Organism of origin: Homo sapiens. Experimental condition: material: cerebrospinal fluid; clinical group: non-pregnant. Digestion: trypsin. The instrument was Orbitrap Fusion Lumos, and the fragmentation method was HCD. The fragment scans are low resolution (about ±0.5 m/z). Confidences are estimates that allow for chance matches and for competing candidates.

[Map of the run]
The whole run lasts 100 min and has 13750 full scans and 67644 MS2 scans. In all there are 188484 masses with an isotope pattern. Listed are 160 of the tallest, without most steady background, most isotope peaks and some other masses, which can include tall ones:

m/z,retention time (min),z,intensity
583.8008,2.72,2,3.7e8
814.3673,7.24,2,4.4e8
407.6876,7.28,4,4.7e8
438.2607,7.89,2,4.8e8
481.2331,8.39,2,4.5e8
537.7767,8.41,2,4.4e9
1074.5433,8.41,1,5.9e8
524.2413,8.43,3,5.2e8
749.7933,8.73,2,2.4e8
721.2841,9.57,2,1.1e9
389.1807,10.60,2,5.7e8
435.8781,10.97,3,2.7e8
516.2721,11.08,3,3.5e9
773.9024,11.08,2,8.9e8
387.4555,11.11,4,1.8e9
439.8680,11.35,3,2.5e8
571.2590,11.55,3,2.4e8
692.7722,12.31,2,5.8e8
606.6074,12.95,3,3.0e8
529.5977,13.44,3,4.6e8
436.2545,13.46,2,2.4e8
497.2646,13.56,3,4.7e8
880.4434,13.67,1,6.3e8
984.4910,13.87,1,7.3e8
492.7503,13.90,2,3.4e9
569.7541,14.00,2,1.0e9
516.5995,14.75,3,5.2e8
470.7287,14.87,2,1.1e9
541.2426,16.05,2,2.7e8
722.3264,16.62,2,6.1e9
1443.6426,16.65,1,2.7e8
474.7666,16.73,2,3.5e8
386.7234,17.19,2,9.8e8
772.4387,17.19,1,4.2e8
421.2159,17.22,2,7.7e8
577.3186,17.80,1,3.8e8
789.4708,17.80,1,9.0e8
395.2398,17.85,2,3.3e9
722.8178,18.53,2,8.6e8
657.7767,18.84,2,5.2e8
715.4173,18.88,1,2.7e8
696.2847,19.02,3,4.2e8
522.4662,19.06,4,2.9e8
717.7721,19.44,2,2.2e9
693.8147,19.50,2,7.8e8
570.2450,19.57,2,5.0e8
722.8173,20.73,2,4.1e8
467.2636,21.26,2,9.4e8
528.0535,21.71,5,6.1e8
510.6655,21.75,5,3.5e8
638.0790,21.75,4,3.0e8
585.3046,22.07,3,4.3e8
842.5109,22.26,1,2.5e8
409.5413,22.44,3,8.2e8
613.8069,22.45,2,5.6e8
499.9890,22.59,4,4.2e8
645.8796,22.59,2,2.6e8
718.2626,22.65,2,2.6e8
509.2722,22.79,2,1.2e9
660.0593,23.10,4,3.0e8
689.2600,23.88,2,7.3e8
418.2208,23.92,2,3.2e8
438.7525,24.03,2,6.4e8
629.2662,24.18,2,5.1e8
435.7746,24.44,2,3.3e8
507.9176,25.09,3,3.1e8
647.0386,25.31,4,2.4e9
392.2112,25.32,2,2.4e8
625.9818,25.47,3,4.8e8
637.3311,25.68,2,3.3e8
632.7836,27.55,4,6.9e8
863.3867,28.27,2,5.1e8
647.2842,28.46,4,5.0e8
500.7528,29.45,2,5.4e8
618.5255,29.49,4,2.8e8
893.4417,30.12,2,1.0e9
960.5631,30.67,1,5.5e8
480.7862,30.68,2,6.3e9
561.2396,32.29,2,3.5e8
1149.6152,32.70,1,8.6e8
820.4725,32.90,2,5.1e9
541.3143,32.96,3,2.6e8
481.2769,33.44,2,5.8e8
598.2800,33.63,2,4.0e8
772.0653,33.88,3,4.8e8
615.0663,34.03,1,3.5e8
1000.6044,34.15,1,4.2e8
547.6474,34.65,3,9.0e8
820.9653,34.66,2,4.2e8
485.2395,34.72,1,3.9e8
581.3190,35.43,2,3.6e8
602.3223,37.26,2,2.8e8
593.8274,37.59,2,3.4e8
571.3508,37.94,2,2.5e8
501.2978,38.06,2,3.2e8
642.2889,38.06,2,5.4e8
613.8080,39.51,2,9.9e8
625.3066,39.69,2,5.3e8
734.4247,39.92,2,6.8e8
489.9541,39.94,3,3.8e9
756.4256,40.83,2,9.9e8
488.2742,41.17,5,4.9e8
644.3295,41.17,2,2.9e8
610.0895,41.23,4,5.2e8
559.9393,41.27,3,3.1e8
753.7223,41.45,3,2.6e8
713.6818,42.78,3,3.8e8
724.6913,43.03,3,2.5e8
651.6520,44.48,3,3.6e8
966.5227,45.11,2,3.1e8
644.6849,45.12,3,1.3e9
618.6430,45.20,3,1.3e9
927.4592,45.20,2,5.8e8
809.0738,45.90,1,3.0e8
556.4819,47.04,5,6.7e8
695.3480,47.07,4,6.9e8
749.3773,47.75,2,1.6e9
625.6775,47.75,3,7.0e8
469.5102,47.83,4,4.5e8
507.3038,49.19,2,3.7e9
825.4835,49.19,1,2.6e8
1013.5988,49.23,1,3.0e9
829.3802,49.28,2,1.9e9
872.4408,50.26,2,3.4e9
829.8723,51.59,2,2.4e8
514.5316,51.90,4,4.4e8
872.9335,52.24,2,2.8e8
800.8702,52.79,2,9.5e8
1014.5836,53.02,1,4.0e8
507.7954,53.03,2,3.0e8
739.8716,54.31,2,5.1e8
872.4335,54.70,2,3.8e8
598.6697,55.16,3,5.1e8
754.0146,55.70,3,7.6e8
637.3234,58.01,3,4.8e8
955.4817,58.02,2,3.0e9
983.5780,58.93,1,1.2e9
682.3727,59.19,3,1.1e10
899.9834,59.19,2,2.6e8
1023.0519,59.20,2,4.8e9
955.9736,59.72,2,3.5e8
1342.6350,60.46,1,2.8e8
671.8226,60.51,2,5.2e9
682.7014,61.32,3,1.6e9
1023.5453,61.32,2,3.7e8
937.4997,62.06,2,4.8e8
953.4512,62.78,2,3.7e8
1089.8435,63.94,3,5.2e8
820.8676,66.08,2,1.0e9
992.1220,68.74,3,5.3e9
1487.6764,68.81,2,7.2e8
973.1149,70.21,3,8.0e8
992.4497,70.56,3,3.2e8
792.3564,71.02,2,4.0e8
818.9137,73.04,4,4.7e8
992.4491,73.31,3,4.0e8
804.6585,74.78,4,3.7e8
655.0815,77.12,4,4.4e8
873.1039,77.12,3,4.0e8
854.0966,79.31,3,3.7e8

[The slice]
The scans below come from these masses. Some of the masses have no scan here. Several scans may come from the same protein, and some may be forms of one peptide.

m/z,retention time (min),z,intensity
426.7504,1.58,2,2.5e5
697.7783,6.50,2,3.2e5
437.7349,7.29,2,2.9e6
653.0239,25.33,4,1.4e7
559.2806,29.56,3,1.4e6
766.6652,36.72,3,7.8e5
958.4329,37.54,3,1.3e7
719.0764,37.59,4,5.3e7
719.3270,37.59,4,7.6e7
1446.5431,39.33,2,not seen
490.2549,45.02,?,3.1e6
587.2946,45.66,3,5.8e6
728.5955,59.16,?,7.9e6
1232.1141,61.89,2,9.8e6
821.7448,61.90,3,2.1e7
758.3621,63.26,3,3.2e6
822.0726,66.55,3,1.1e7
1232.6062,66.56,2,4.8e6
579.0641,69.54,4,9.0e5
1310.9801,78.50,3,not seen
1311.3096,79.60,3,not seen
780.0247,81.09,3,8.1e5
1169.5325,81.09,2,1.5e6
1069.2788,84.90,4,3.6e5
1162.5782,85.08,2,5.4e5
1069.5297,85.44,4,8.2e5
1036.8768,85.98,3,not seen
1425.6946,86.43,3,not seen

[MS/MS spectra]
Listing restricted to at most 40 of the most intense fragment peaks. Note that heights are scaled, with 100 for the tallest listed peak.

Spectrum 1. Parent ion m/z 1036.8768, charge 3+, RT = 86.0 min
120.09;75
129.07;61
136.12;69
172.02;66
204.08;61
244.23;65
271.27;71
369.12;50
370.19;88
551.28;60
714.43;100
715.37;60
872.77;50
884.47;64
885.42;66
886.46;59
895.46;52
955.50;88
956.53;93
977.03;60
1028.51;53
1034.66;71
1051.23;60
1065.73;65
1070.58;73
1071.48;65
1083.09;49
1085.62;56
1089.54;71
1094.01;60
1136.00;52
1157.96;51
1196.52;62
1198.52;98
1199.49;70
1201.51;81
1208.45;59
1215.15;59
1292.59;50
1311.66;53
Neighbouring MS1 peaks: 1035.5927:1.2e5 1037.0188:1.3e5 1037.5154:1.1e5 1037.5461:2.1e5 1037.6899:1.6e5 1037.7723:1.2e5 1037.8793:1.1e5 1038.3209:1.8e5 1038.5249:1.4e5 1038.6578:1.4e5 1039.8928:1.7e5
Likeliest peptide: GNVVVTNIAQLVIYNAQLQDAGIYTCTAR
Match probability: 90%
From: WAP, Kazal, immunoglobulin, Kunitz and NTR domain-containing protein 2 (WFIKKN2, Q8TEU8)
Ions assigned: imm(Y) (136.12) | b2+ (172.02) | b3+ (271.27) | b4+ (370.19) | y5+ (551.28) | y6+ (714.43) | y6+ M+1 (715.37) | y8+ (884.47) | y9+ (955.50) | b18++ (956.53) | y10+ (1070.58) | y11+ (1198.52) | y11+ M+1 (1199.49) | y12+ (1311.66)

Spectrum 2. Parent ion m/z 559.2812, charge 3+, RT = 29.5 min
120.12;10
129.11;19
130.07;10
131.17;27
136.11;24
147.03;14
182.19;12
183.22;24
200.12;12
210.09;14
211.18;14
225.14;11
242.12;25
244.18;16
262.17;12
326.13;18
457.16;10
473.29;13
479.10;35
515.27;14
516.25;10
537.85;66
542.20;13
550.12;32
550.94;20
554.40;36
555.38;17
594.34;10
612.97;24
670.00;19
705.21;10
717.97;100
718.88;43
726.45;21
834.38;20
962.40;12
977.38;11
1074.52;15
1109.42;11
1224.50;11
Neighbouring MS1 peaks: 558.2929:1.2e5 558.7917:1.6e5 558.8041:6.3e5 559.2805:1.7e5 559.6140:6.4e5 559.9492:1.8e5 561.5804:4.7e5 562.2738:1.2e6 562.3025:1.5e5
Likeliest peptide: FC[+57.0215]PHATQHFQFKK
Match probability: 35%
Could also be: KDNMLWVEWTTPR, 10%; none of these, 55%
Ions assigned (first sequence): imm(F) (120.12) | y1-H2O+ (129.11) | y1+ (147.03) | y11+++ (457.16) | b4+ (542.20) | y4+ (550.12) | y6+ (834.38) | y7+ (962.40)

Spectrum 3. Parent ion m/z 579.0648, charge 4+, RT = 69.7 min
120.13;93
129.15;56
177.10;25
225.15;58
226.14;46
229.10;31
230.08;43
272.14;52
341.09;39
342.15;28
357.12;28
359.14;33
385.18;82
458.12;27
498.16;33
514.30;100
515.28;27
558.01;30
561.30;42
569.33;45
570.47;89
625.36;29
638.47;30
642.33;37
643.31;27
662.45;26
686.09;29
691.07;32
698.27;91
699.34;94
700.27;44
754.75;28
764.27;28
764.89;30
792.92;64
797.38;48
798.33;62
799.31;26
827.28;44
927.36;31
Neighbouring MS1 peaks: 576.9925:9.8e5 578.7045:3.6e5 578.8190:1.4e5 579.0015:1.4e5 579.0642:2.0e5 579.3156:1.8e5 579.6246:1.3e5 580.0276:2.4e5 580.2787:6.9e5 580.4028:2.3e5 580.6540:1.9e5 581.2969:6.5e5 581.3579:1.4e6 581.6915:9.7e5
Likeliest peptide: GFSPKDVLVRWLQ[+0.9840]GSQELPR
Match probability: 35%
Could also be: none of these, 65%
From: Immunoglobulin heavy constant alpha 1 (IGHA1, P01876) (or a close relative), if the peptide is right
Ions assigned: imm(F) (120.13) | a2+ (177.10) | y2+ (272.14) | y3+ (385.18) | y4+ (514.30) | y4+ M+1 (515.28) | b15+++ (558.01) | y14+++ (561.30) | y5-NH3+ (625.36) | y5+ (642.33) | y11++ (686.09) | b13++ (764.89) | b14++ (792.92)

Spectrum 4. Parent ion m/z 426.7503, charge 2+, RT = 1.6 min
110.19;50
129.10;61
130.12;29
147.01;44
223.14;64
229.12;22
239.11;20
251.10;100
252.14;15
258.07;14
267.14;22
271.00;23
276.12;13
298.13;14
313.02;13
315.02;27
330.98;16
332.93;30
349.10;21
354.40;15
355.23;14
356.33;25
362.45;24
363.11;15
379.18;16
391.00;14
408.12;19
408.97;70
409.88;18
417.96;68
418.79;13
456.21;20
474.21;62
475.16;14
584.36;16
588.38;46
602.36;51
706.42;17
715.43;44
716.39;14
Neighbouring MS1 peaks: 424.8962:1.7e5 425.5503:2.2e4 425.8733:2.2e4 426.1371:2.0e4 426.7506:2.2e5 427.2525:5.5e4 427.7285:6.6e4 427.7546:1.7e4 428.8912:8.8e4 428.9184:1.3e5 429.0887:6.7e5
Likeliest peptide: HLKPTEK
Match probability: 99%
From: Follistatin-related protein 4 (FSTL4, Q6MZW2)
Ions assigned: y1-H2O+ (129.10) | y1+ (147.01) | a2+ (223.14) | b2+ (251.10) | y2+ (276.12) | b3+ (379.18) | precursor-H2O++ (417.96) | y4-H2O+ (456.21) | y4+ (474.21) | y4+ M+1 (475.16) | y5-H2O+ (584.36) | y5+ (602.36) | b6+ (706.42) | y6+ (715.43) | y6+ M+1 (716.39)

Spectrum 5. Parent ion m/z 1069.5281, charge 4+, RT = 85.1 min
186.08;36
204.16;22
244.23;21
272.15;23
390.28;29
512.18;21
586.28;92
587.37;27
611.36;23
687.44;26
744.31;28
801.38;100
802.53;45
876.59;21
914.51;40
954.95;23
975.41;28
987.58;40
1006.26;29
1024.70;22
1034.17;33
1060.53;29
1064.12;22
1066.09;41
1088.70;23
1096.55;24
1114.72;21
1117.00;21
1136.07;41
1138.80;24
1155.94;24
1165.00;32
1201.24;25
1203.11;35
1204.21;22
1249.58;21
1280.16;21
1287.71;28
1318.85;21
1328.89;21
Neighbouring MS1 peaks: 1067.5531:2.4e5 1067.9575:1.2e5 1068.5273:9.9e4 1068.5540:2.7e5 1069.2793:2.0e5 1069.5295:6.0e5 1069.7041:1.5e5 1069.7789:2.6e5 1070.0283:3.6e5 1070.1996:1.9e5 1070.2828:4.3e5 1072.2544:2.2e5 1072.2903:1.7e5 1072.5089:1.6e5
Likeliest peptide: QGQ[+0.9840]IIYNWQGAQSTQDEVAASAILTAQLDEELGGTPVQSR at M+1
Match probability: 40%
Could also be: QGQIIYNWQGAQSTQDEVAASAILTAQ[+0.9840]LDEELGGTPVQSR at M+1, 15%; none of these, 45%
From: Gelsolin (GSN, P06396), if the peptide is right
Ions assigned (first sequence): b2+ (186.08) | y2-H2O+ (244.23) | y3+ (390.28) | y5+ (586.28) | y5+ M+1 (587.37) | y6+ (687.44) | y7+ (744.31) | y8+ (801.38) | y8+ M+1 (802.53) | y9+ (914.51) | b18++ (1024.70) | y20-H2O++ (1034.17) | y12+ or b24++ (1287.71)

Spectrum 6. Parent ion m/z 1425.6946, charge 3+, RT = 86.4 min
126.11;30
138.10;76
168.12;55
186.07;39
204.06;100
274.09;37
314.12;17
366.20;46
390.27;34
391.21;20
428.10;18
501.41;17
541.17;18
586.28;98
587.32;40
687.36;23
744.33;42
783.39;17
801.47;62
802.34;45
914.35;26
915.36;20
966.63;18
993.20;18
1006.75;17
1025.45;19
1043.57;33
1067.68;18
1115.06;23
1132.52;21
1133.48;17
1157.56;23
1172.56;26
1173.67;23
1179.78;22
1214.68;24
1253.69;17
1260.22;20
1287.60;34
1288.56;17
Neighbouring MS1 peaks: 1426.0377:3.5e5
Likeliest peptide: QGQ[+0.9840]IIYN[+0.9840]WQGAQSTQDEVAASAILTAQLDEELGGTPVQSR
Match probability: 35%
Could also be: QGQ[+0.9840]IIYNWQ[+0.9840]GAQSTQDEVAASAILTAQLDEELGGTPVQSR, 10%; QGQ[+0.9840]IIYNWQGAQSTQDEVAASAILTAQ[+0.9840]LDEELGGTPVQSR, 10%; QGQ[+0.9840]IIYNWQGAQ[+0.9840]STQDEVAASAILTAQLDEELGGTPVQSR, 5%; none of these, 40%
From: Gelsolin (GSN, P06396), if the peptide is right
Ions assigned (first sequence): b2-H2O+ (168.12) | b2+ (186.07) | y3+ (390.27) | b4+ (428.10) | b5+ (541.17) | y5+ (586.28) | y5+ M+1 (587.32) | y6+ (687.36) | y7+ (744.33) | y8-H2O+ (783.39) | y8+ (801.47) | y9+ (914.35) | y10-H2O+ or b18++ (1025.45) | y10+ (1043.57) | y11+ (1172.56) | y11+ M+1 (1173.67) | y12+ (1287.60) | y12+ M+1 (1288.56)

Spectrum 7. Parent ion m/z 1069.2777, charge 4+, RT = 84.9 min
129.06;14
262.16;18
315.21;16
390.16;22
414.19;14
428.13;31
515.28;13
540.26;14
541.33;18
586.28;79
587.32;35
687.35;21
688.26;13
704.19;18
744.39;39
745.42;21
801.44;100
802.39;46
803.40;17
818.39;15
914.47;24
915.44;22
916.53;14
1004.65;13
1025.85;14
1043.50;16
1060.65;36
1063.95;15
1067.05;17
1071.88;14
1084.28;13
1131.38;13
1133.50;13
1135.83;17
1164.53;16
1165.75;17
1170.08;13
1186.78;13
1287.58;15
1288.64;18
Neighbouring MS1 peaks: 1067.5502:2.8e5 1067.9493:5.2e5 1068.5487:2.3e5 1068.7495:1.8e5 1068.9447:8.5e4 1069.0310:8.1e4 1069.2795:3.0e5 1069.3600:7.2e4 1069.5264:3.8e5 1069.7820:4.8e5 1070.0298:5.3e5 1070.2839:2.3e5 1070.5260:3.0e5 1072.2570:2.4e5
Likeliest peptide: Q[+0.9840]GQIIYNWQGAQSTQDEVAASAILTAQLDEELGGTPVQSR
Match probability: 60%
Could also be: QGQ[+0.9840]IIYNWQGAQSTQDEVAASAILTAQLDEELGGTPVQSR, 25%; none of these, 15%
From: Gelsolin (GSN, P06396)
Ions assigned (first sequence): y2+ (262.16) | b3+ (315.21) | y3+ (390.16) | b4+ (428.13) | b5+ (541.33) | y5+ (586.28) | y5+ M+1 (587.32) | y6+ (687.35) | b6+ (704.19) | y7+ (744.39) | y7+ M+1 (745.42) | y8+ (801.44) | y8+ M+1 (802.39) | b7+ (818.39) | y9+ (914.47) | y10+ (1043.50) | b22-H2O++ (1165.75) | y12+ (1287.58)

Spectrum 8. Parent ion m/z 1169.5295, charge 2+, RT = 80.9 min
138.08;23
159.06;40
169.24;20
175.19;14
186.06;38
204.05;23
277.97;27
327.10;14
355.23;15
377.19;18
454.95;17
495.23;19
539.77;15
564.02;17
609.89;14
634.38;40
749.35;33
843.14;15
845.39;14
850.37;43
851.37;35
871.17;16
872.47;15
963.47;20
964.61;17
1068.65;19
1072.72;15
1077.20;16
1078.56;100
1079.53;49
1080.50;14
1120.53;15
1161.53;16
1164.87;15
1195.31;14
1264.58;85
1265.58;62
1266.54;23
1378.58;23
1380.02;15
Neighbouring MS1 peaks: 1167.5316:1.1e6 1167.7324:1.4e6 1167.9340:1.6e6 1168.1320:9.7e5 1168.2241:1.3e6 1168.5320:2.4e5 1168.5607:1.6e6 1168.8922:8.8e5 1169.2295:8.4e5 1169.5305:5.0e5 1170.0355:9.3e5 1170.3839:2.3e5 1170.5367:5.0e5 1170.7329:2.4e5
Likeliest peptide: GQWGTVCDNLWDLTDASVVCR
Match probability: 99%
From: Galectin-3-binding protein (LGALS3BP, Q08380)
Ions assigned: imm(W) (159.06) | y1+ (175.19) | b2+ (186.06) | y2+ (277.97) | b3-NH3+ (355.23) | y3+ (377.19) | y10++ (539.77) | y6+ (634.38) | y7+ (749.35) | y8+ (850.37) | y9+ (963.47) | y19++ (1077.20) | y10+ (1078.56) | y10+ M+1 (1079.53) | y11+ (1264.58) | y11+ M+1 (1265.58)

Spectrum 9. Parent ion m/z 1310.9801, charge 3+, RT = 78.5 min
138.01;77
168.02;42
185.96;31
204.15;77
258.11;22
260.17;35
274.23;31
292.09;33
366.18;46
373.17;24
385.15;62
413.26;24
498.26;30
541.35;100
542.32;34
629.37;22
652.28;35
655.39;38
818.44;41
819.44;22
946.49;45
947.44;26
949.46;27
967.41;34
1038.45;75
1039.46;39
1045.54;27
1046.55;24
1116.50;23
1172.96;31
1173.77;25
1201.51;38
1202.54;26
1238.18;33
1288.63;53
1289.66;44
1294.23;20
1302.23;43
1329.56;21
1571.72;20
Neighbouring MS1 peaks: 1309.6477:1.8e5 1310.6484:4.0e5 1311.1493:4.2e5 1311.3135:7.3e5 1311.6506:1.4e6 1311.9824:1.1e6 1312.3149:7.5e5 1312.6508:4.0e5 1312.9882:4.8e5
Likeliest peptide: GGASEHITTLAYQELPTADLMQEWGDAVQYNPAIIK
Match probability: 90%
From: Complement component C8 beta chain (C8B, P07358)
Ions assigned: b3-H2O+ (168.02) | b3+ (185.96) | y2+ (260.17) | y3+ (373.17) | y5+ (541.35) | y5+ M+1 (542.32) | b7+ (652.28) | y6+ (655.39) | y7+ (818.44) | y7+ M+1 (819.44) | y8+ (946.49) | y8+ M+1 (947.44) | b10-H2O+ (949.46) | b10+ (967.41) | b11+ (1038.45) | b11+ M+1 (1039.46) | y9+ (1045.54) | y10+ (1116.50) | b12+ (1201.51) | b12+ M+1 (1202.54) | y12+ (1288.63) | y12+ M+1 (1289.66) | b13+ (1329.56) | b15+ (1571.72)

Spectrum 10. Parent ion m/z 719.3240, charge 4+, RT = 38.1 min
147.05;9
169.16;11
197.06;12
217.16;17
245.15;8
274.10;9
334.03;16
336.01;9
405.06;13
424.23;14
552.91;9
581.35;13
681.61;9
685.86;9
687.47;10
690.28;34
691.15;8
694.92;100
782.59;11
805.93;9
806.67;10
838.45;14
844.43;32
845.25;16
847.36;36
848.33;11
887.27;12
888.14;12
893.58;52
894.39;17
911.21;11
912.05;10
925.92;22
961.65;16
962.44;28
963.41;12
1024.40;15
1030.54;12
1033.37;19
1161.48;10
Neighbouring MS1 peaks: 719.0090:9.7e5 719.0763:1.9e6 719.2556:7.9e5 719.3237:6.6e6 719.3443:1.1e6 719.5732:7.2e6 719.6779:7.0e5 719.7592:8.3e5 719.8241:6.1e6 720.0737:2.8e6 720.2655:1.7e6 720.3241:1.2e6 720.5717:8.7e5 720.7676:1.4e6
Likeliest peptide: VPFDAATLHTSTAMAAQHGMDDDGTGQ[+0.9840]K
Match probability: 75%
Could also be: none of these, 25%
From: Gelsolin (GSN, P06396), if the peptide is right
Ions assigned: y1+ (147.05) | a2+ (169.16) | b2+ (197.06) | y11++ (581.35) | y20+++ (687.47) | y25+++ (844.43) | y26+++ (893.58) | y18++ (911.21) | b18++ or y27+++ (925.92) | y10+ (1024.40) | y20++ (1030.54) | y11+ (1161.48)

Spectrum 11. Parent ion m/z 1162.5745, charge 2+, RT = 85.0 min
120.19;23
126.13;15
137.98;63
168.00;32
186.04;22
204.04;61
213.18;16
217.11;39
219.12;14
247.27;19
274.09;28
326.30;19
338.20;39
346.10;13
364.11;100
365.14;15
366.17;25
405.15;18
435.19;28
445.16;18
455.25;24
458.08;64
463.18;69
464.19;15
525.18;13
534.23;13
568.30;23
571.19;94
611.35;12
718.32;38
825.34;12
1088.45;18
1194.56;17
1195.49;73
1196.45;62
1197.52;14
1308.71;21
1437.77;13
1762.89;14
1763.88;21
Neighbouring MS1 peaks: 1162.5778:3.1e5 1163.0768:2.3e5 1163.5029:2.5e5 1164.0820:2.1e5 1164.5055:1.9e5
Likeliest peptide: SEFVVPDLELPSWLTTGN[+0.9840]YR
Match probability: 95%
From: Ganglioside GM2 activator (GM2A, P17900)
Ions assigned: imm(F) (120.19) | b2+ (217.11) | y2+ (338.20) | b3-H2O+ (346.10) | b3+ (364.11) | b3+ M+1 (365.14) | a4+ or y3-H2O+ (435.19) | b4-H2O+ (445.16) | b4+ (463.18) | b4+ M+1 (464.19) | a5+ (534.23) | y5+ (611.35) | y7+ (825.34) | y10+ (1195.49) | y10+ M+1 (1196.45) | y11+ (1308.71) | y12+ (1437.77) | y15+ (1762.89)

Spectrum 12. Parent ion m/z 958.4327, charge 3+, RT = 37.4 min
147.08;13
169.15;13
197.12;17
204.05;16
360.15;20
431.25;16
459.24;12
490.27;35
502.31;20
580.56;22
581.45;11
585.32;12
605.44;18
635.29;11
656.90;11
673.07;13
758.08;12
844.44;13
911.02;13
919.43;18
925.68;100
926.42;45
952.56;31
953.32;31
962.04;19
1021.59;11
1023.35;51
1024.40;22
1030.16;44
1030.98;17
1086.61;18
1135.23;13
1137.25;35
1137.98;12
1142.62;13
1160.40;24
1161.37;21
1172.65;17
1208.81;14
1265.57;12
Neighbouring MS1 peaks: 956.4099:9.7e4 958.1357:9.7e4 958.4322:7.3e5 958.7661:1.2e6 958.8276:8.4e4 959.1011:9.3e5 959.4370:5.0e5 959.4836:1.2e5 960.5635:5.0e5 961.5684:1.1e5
Likeliest peptide: VPFDAATLHTSTAMAAQHGMDDDGTGQK
Match probability: 99%
From: Gelsolin (GSN, P06396)
Ions assigned: y1+ (147.08) | a2+ (169.15) | b2+ (197.12) | a4+ (431.25) | b4+ (459.24) | y5+ (490.27) | a5+ (502.31) | y6+ (605.44) | b13++ (656.90) | b15++ (758.08) | y18++ (911.02) | b18++ (926.42) | y10+ (1023.35) | y10+ M+1 (1024.40) | y20++ (1030.16) | y21++ (1086.61) | b22++ (1135.23) | y22++ (1137.25) | y11+ (1160.40) | y11+ M+1 (1161.37) | y23++ (1172.65) | y25++ (1265.57)

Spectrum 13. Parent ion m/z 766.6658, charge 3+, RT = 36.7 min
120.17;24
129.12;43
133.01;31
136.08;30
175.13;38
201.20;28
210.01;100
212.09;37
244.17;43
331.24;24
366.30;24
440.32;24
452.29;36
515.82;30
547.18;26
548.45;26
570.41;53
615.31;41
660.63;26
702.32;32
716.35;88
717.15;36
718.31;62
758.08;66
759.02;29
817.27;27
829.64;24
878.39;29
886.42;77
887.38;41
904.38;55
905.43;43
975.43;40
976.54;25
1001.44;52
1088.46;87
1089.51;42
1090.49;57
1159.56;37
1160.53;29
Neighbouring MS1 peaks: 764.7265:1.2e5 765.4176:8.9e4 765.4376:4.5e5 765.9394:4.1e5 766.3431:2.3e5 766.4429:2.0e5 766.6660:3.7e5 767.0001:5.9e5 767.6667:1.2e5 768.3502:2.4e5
Likeliest peptide: C[+57.0215]EKEPSFTC[+57.0215]ASDGLTYYNR
Match probability: 99%
From: WAP, Kazal, immunoglobulin, Kunitz and NTR domain-containing protein 2 (WFIKKN2, Q8TEU8) (or a close relative)
Ions assigned: imm(F) (120.17) | a1+ (133.01) | imm(Y) (136.08) | y1+ (175.13) | b6++ (366.30) | y3+ (452.29) | b4+ (547.18) | b9++ (570.41) | y4+ (615.31) | y11++ (660.63) | y5+ (716.35) | b7+ (878.39) | y7+ (886.42) | y7+ M+1 (887.38) | y8+ (1001.44) | y9+ (1088.46) | y9+ M+1 (1089.51) | y10+ (1159.56) | y10+ M+1 (1160.53)

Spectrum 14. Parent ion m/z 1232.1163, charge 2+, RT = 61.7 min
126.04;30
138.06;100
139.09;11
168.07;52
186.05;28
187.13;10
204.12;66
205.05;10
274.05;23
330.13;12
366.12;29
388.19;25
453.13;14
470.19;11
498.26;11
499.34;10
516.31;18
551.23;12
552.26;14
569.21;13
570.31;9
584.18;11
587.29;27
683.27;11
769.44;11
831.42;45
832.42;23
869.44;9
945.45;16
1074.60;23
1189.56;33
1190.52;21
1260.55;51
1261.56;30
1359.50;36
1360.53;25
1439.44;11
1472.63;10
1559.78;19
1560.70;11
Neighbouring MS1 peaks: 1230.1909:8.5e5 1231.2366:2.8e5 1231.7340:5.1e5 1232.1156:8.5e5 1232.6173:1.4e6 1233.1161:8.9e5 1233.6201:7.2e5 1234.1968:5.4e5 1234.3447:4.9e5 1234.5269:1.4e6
Likeliest peptide: VSNGAGTMSVSLVADENPFAQGALK
Match probability: 99%
From: Gelsolin (GSN, P06396)
Ions assigned: a4+ (330.13) | y4+ (388.19) | y5-H2O+ (498.26) | y5+ (516.31) | b7-H2O+ (569.21) | y6+ or b7+ (587.29) | y8+ (831.42) | y8+ M+1 (832.42) | y9+ (945.45) | y10+ (1074.60) | y11+ (1189.56) | y11+ M+1 (1190.52) | y12+ (1260.55) | y12+ M+1 (1261.56) | y13+ (1359.50) | y13+ M+1 (1360.53) | y14+ (1472.63) | y15+ (1559.78) | y15+ M+1 (1560.70)

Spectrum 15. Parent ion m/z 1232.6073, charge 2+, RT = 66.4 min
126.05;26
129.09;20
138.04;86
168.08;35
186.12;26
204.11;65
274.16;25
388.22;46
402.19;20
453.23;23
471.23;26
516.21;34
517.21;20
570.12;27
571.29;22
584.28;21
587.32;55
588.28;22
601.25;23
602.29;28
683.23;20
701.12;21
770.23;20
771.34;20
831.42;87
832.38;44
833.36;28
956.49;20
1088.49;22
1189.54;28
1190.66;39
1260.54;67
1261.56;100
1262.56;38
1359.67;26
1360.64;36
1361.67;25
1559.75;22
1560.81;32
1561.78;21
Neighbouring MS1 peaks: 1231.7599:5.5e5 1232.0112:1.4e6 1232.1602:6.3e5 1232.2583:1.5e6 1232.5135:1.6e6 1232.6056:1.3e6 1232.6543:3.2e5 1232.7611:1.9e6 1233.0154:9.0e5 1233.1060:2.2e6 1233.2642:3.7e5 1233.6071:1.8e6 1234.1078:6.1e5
Relative to scan 14, this peptide measures about 0.98 Da heavier. Recurring here: scan 14's y4+, y5+, y8+, y11+, y12+, y13+ and y15+.
Likeliest peptide: VSN[+0.9840]GAGTMSVSLVADENPFAQGALK
Match probability: 85%
Could also be: none of these, 15%
From: Gelsolin (GSN, P06396)
Ions assigned: y1-H2O+ (129.09) | a3+ (274.16) | y4+ (388.22) | a5+ (402.19) | y5+ (516.21) | b7-H2O+ (570.12) | y6+ (587.32) | b8-H2O+ (701.12) | y15-H2O++ (771.34) | y8+ (831.42) | y8+ M+1 (832.38) | b12-NH3+ (1088.49) | y11+ (1189.54) | y12+ (1260.54) | y13+ (1359.67) | y15+ (1559.75)

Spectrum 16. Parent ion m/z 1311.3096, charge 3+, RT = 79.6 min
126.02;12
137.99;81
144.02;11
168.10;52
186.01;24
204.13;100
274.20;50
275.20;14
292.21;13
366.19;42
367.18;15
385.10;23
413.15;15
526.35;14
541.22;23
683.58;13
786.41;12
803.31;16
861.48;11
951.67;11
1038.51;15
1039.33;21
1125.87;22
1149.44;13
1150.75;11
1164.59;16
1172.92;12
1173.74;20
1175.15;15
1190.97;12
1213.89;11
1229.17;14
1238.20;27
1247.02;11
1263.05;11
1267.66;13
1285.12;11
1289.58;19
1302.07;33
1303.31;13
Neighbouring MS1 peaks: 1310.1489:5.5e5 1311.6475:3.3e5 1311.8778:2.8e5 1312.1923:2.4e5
Likeliest peptide: GGASEHITTLAYQELPTADLMQEWGDAVQ[+0.9840]YNPAIIK
Match probability: 25%
Could also be: GGASEHITTLAYQELPTADLMQEWGDAVQYN[+0.9840]PAIIK, 20%; GGASEHITTLAYQELPTADLMQEWGDAVQYNPAIIK at M+1, 5%; none of these, 50%
From: Complement component C8 beta chain (C8B, P07358), if the peptide is right
Ions assigned (first sequence): b3-H2O+ (168.10) | b3+ (186.01) | y5+ (541.22) | b15++ (786.41) | b11+ (1038.51) | b22++ (1164.59) | b23++ (1229.17) | y12+ (1289.58) | y23++ (1302.07)

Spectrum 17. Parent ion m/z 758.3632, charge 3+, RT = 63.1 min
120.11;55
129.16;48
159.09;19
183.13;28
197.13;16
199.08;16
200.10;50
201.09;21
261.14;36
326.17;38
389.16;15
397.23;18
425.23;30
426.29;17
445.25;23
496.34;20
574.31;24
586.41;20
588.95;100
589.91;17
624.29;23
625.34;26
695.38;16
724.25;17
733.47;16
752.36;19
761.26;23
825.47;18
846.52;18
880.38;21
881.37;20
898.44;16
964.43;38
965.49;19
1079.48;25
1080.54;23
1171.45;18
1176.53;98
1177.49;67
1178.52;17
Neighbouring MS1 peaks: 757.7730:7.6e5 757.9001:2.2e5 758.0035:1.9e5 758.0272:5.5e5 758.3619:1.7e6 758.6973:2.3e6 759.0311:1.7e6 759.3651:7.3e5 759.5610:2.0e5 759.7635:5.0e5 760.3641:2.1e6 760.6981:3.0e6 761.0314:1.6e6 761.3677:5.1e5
Likeliest peptide: AQ[+0.9840]PVQVAEGSEPDGFWEALGGK
Match probability: 55%
Could also be: AQPVQ[+0.9840]VAEGSEPDGFWEALGGK, 25%; none of these, 20%
From: Gelsolin (GSN, P06396)
Ions assigned (first sequence): imm(F) (120.11) | y1-H2O+ (129.16) | imm(W) (159.09) | b2-H2O+ (183.13) | b4++ (199.08) | y3+ (261.14) | b4+ (397.23) | y5+ (445.25) | y6+ (574.31) | y11++ (588.95) | b6+ (624.29) | b7+ (695.38) | precursor-H2O+++ (752.36) | y16++ (825.47) | y9+ (964.43) | y9+ M+1 (965.49) | y10+ (1079.48) | y11+ (1176.53) | y11+ M+1 (1177.49)

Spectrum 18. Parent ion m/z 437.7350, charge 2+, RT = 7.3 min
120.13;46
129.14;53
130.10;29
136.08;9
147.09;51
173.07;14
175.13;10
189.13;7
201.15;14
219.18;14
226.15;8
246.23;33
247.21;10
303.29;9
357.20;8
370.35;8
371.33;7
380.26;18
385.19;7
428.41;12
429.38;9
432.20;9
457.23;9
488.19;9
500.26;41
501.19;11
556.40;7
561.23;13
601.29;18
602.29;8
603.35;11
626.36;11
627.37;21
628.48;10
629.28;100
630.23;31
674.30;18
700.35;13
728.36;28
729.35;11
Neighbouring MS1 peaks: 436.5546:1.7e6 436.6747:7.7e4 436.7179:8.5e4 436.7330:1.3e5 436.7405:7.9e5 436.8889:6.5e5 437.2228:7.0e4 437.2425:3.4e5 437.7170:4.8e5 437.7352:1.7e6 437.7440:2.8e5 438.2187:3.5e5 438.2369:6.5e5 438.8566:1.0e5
Likeliest peptide: EALEQ[+0.9840]RK
Match probability: 80%
Could also be: ELAEEKR, 10%; DRLDEVK, 5%
From: Chromatin-remodeling ATPase INO80 (INO80, Q9ULG1), if the peptide is right
Ions assigned (first sequence): y1-H2O+ (129.14) | y1+ (147.09) | a2+ (173.07) | b2+ (201.15) | y2+ (303.29) | y3+ (432.20) | y4+ (561.23) | y5+ (674.30) | a6+ (700.35) | b6+ (728.36) | b6+ M+1 (729.35)

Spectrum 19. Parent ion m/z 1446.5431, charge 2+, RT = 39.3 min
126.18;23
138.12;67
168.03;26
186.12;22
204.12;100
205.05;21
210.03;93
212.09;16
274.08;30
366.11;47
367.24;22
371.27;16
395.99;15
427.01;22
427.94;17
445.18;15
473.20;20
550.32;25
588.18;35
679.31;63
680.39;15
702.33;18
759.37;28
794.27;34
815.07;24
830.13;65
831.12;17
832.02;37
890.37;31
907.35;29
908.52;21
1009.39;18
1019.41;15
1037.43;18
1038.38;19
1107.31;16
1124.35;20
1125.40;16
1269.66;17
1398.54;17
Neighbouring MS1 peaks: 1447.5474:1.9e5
Likeliest peptide: DGYHDNGMFSPSGESC[+57.0215]EDIDEC[+57.0215]GTGR
Match probability: 90%
From: Protein kinase C-binding protein NELL2 (NELL2, Q99435)
Ions assigned: a4+ (445.18) | b4+ (473.20) | y5+ (550.32) | b5+ (588.18) | y6+ (679.31) | y6+ M+1 (680.39) | b6+ (702.33) | b7+ (759.37) | y7+ (794.27) | b8+ (890.37) | y8+ (907.35) | y8+ M+1 (908.52) | a9+ (1009.39) | b9-H2O+ (1019.41) | b9+ (1037.43) | b10-NH3+ (1107.31) | b10+ (1124.35) | b10+ M+1 (1125.40) | y12+ (1398.54)

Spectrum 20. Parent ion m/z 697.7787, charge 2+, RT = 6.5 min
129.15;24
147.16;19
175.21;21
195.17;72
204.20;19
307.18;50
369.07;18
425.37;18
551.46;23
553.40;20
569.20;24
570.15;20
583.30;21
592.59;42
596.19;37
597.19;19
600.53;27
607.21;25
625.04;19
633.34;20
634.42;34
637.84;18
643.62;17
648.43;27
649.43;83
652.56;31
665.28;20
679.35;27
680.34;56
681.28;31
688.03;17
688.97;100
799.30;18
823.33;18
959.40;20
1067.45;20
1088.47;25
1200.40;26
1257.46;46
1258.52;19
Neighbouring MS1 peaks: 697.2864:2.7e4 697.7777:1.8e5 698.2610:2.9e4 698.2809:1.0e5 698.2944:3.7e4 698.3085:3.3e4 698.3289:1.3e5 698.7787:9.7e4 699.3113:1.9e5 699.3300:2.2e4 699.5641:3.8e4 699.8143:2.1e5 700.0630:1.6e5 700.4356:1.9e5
Likeliest peptide: HGTEC[+57.0215]TLC[+57.0215]Q[+0.9840]C[+57.0215]K
Match probability: 99%
From: Protein kinase C-binding protein NELL2 (NELL2, Q99435)
Ions assigned: y1-H2O+ (129.15) | y1+ (147.16) | b2+ (195.17) | y2+ (307.18) | b4+ (425.37) | y4+ (596.19) | precursor-H2O++ (688.97) | b7+ (799.30) | b8+ (959.40) | b9+ (1088.47) | y9+ (1200.40) | y10+ (1257.46) | y10+ M+1 (1258.52)

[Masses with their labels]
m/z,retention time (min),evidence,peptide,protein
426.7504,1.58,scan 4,HLKPTEK,FSTL4
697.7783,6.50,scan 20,HGTEC[+57.0215]TLC[+57.0215]Q[+0.9840]C[+57.0215]K,NELL2
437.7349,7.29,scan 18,EALEQ[+0.9840]RK (uncertain),"INO80, if the peptide is right"
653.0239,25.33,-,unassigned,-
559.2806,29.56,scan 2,FC[+57.0215]PHATQHFQFKK (only a guess),-
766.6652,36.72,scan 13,C[+57.0215]EKEPSFTC[+57.0215]ASDGLTYYNR,WFIKKN2 (or a close relative)
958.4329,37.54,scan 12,VPFDAATLHTSTAMAAQHGMDDDGTGQK,GSN
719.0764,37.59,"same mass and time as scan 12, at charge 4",VPFDAATLHTSTAMAAQHGMDDDGTGQK,GSN
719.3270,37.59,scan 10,VPFDAATLHTSTAMAAQHGMDDDGTGQ[+0.9840]K (uncertain),"GSN, if the peptide is right"
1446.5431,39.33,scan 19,DGYHDNGMFSPSGESC[+57.0215]EDIDEC[+57.0215]GTGR,NELL2
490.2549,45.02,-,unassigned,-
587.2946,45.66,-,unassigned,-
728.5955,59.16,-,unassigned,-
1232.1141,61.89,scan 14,VSNGAGTMSVSLVADENPFAQGALK,GSN
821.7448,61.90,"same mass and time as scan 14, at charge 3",VSNGAGTMSVSLVADENPFAQGALK,GSN
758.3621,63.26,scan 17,AQ[+0.9840]PVQVAEGSEPDGFWEALGGK (site uncertain),GSN
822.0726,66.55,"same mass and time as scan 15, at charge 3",VSN[+0.9840]GAGTMSVSLVADENPFAQGALK,GSN
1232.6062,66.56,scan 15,VSN[+0.9840]GAGTMSVSLVADENPFAQGALK,GSN
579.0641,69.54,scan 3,GFSPKDVLVRWLQ[+0.9840]GSQELPR (only a guess),"IGHA1 (or a close relative), if the peptide is right"
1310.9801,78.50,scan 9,GGASEHITTLAYQELPTADLMQEWGDAVQYNPAIIK,C8B
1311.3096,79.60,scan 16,GGASEHITTLAYQELPTADLMQEWGDAVQ[+0.9840]YNPAIIK (only a guess),"C8B, if the peptide is right"
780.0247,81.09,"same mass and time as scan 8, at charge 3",GQWGTVCDNLWDLTDASVVCR,LGALS3BP
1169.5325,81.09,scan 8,GQWGTVCDNLWDLTDASVVCR,LGALS3BP
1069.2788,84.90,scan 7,Q[+0.9840]GQIIYNWQGAQSTQDEVAASAILTAQLDEELGGTPVQSR (site uncertain),GSN
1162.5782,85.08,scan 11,SEFVVPDLELPSWLTTGN[+0.9840]YR,GM2A
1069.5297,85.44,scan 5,QGQ[+0.9840]IIYNWQGAQSTQDEVAASAILTAQLDEELGGTPVQSR at M+1 (only a guess),"GSN, if the peptide is right"
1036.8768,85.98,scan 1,GNVVVTNIAQLVIYNAQLQDAGIYTCTAR,WFIKKN2
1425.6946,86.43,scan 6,QGQ[+0.9840]IIYN[+0.9840]WQGAQSTQDEVAASAILTAQLDEELGGTPVQSR (only a guess),"GSN, if the peptide is right"

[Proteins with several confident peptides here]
- Scans 1 and 13: 2 peptides of WAP, Kazal, immunoglobulin, Kunitz and NTR domain-containing protein 2 (WFIKKN2, Q8TEU8). These scans cover residues 138-156 and 262-290 of its 576 residues. 1 of the peptides could also come from a close relative.
- Scans 7, 12, 14, 15 and 17: 4 peptides of Gelsolin (GSN, P06396). These scans cover residues 303-327, 420-447, 486-525 and 627-648 of its 782 residues. Scans 5, 6 and 10 may belong here too.
- Scans 19 and 20: 2 peptides of Protein kinase C-binding protein NELL2 (NELL2, Q99435). These scans cover residues 585-610 and 790-800 of its 816 residues.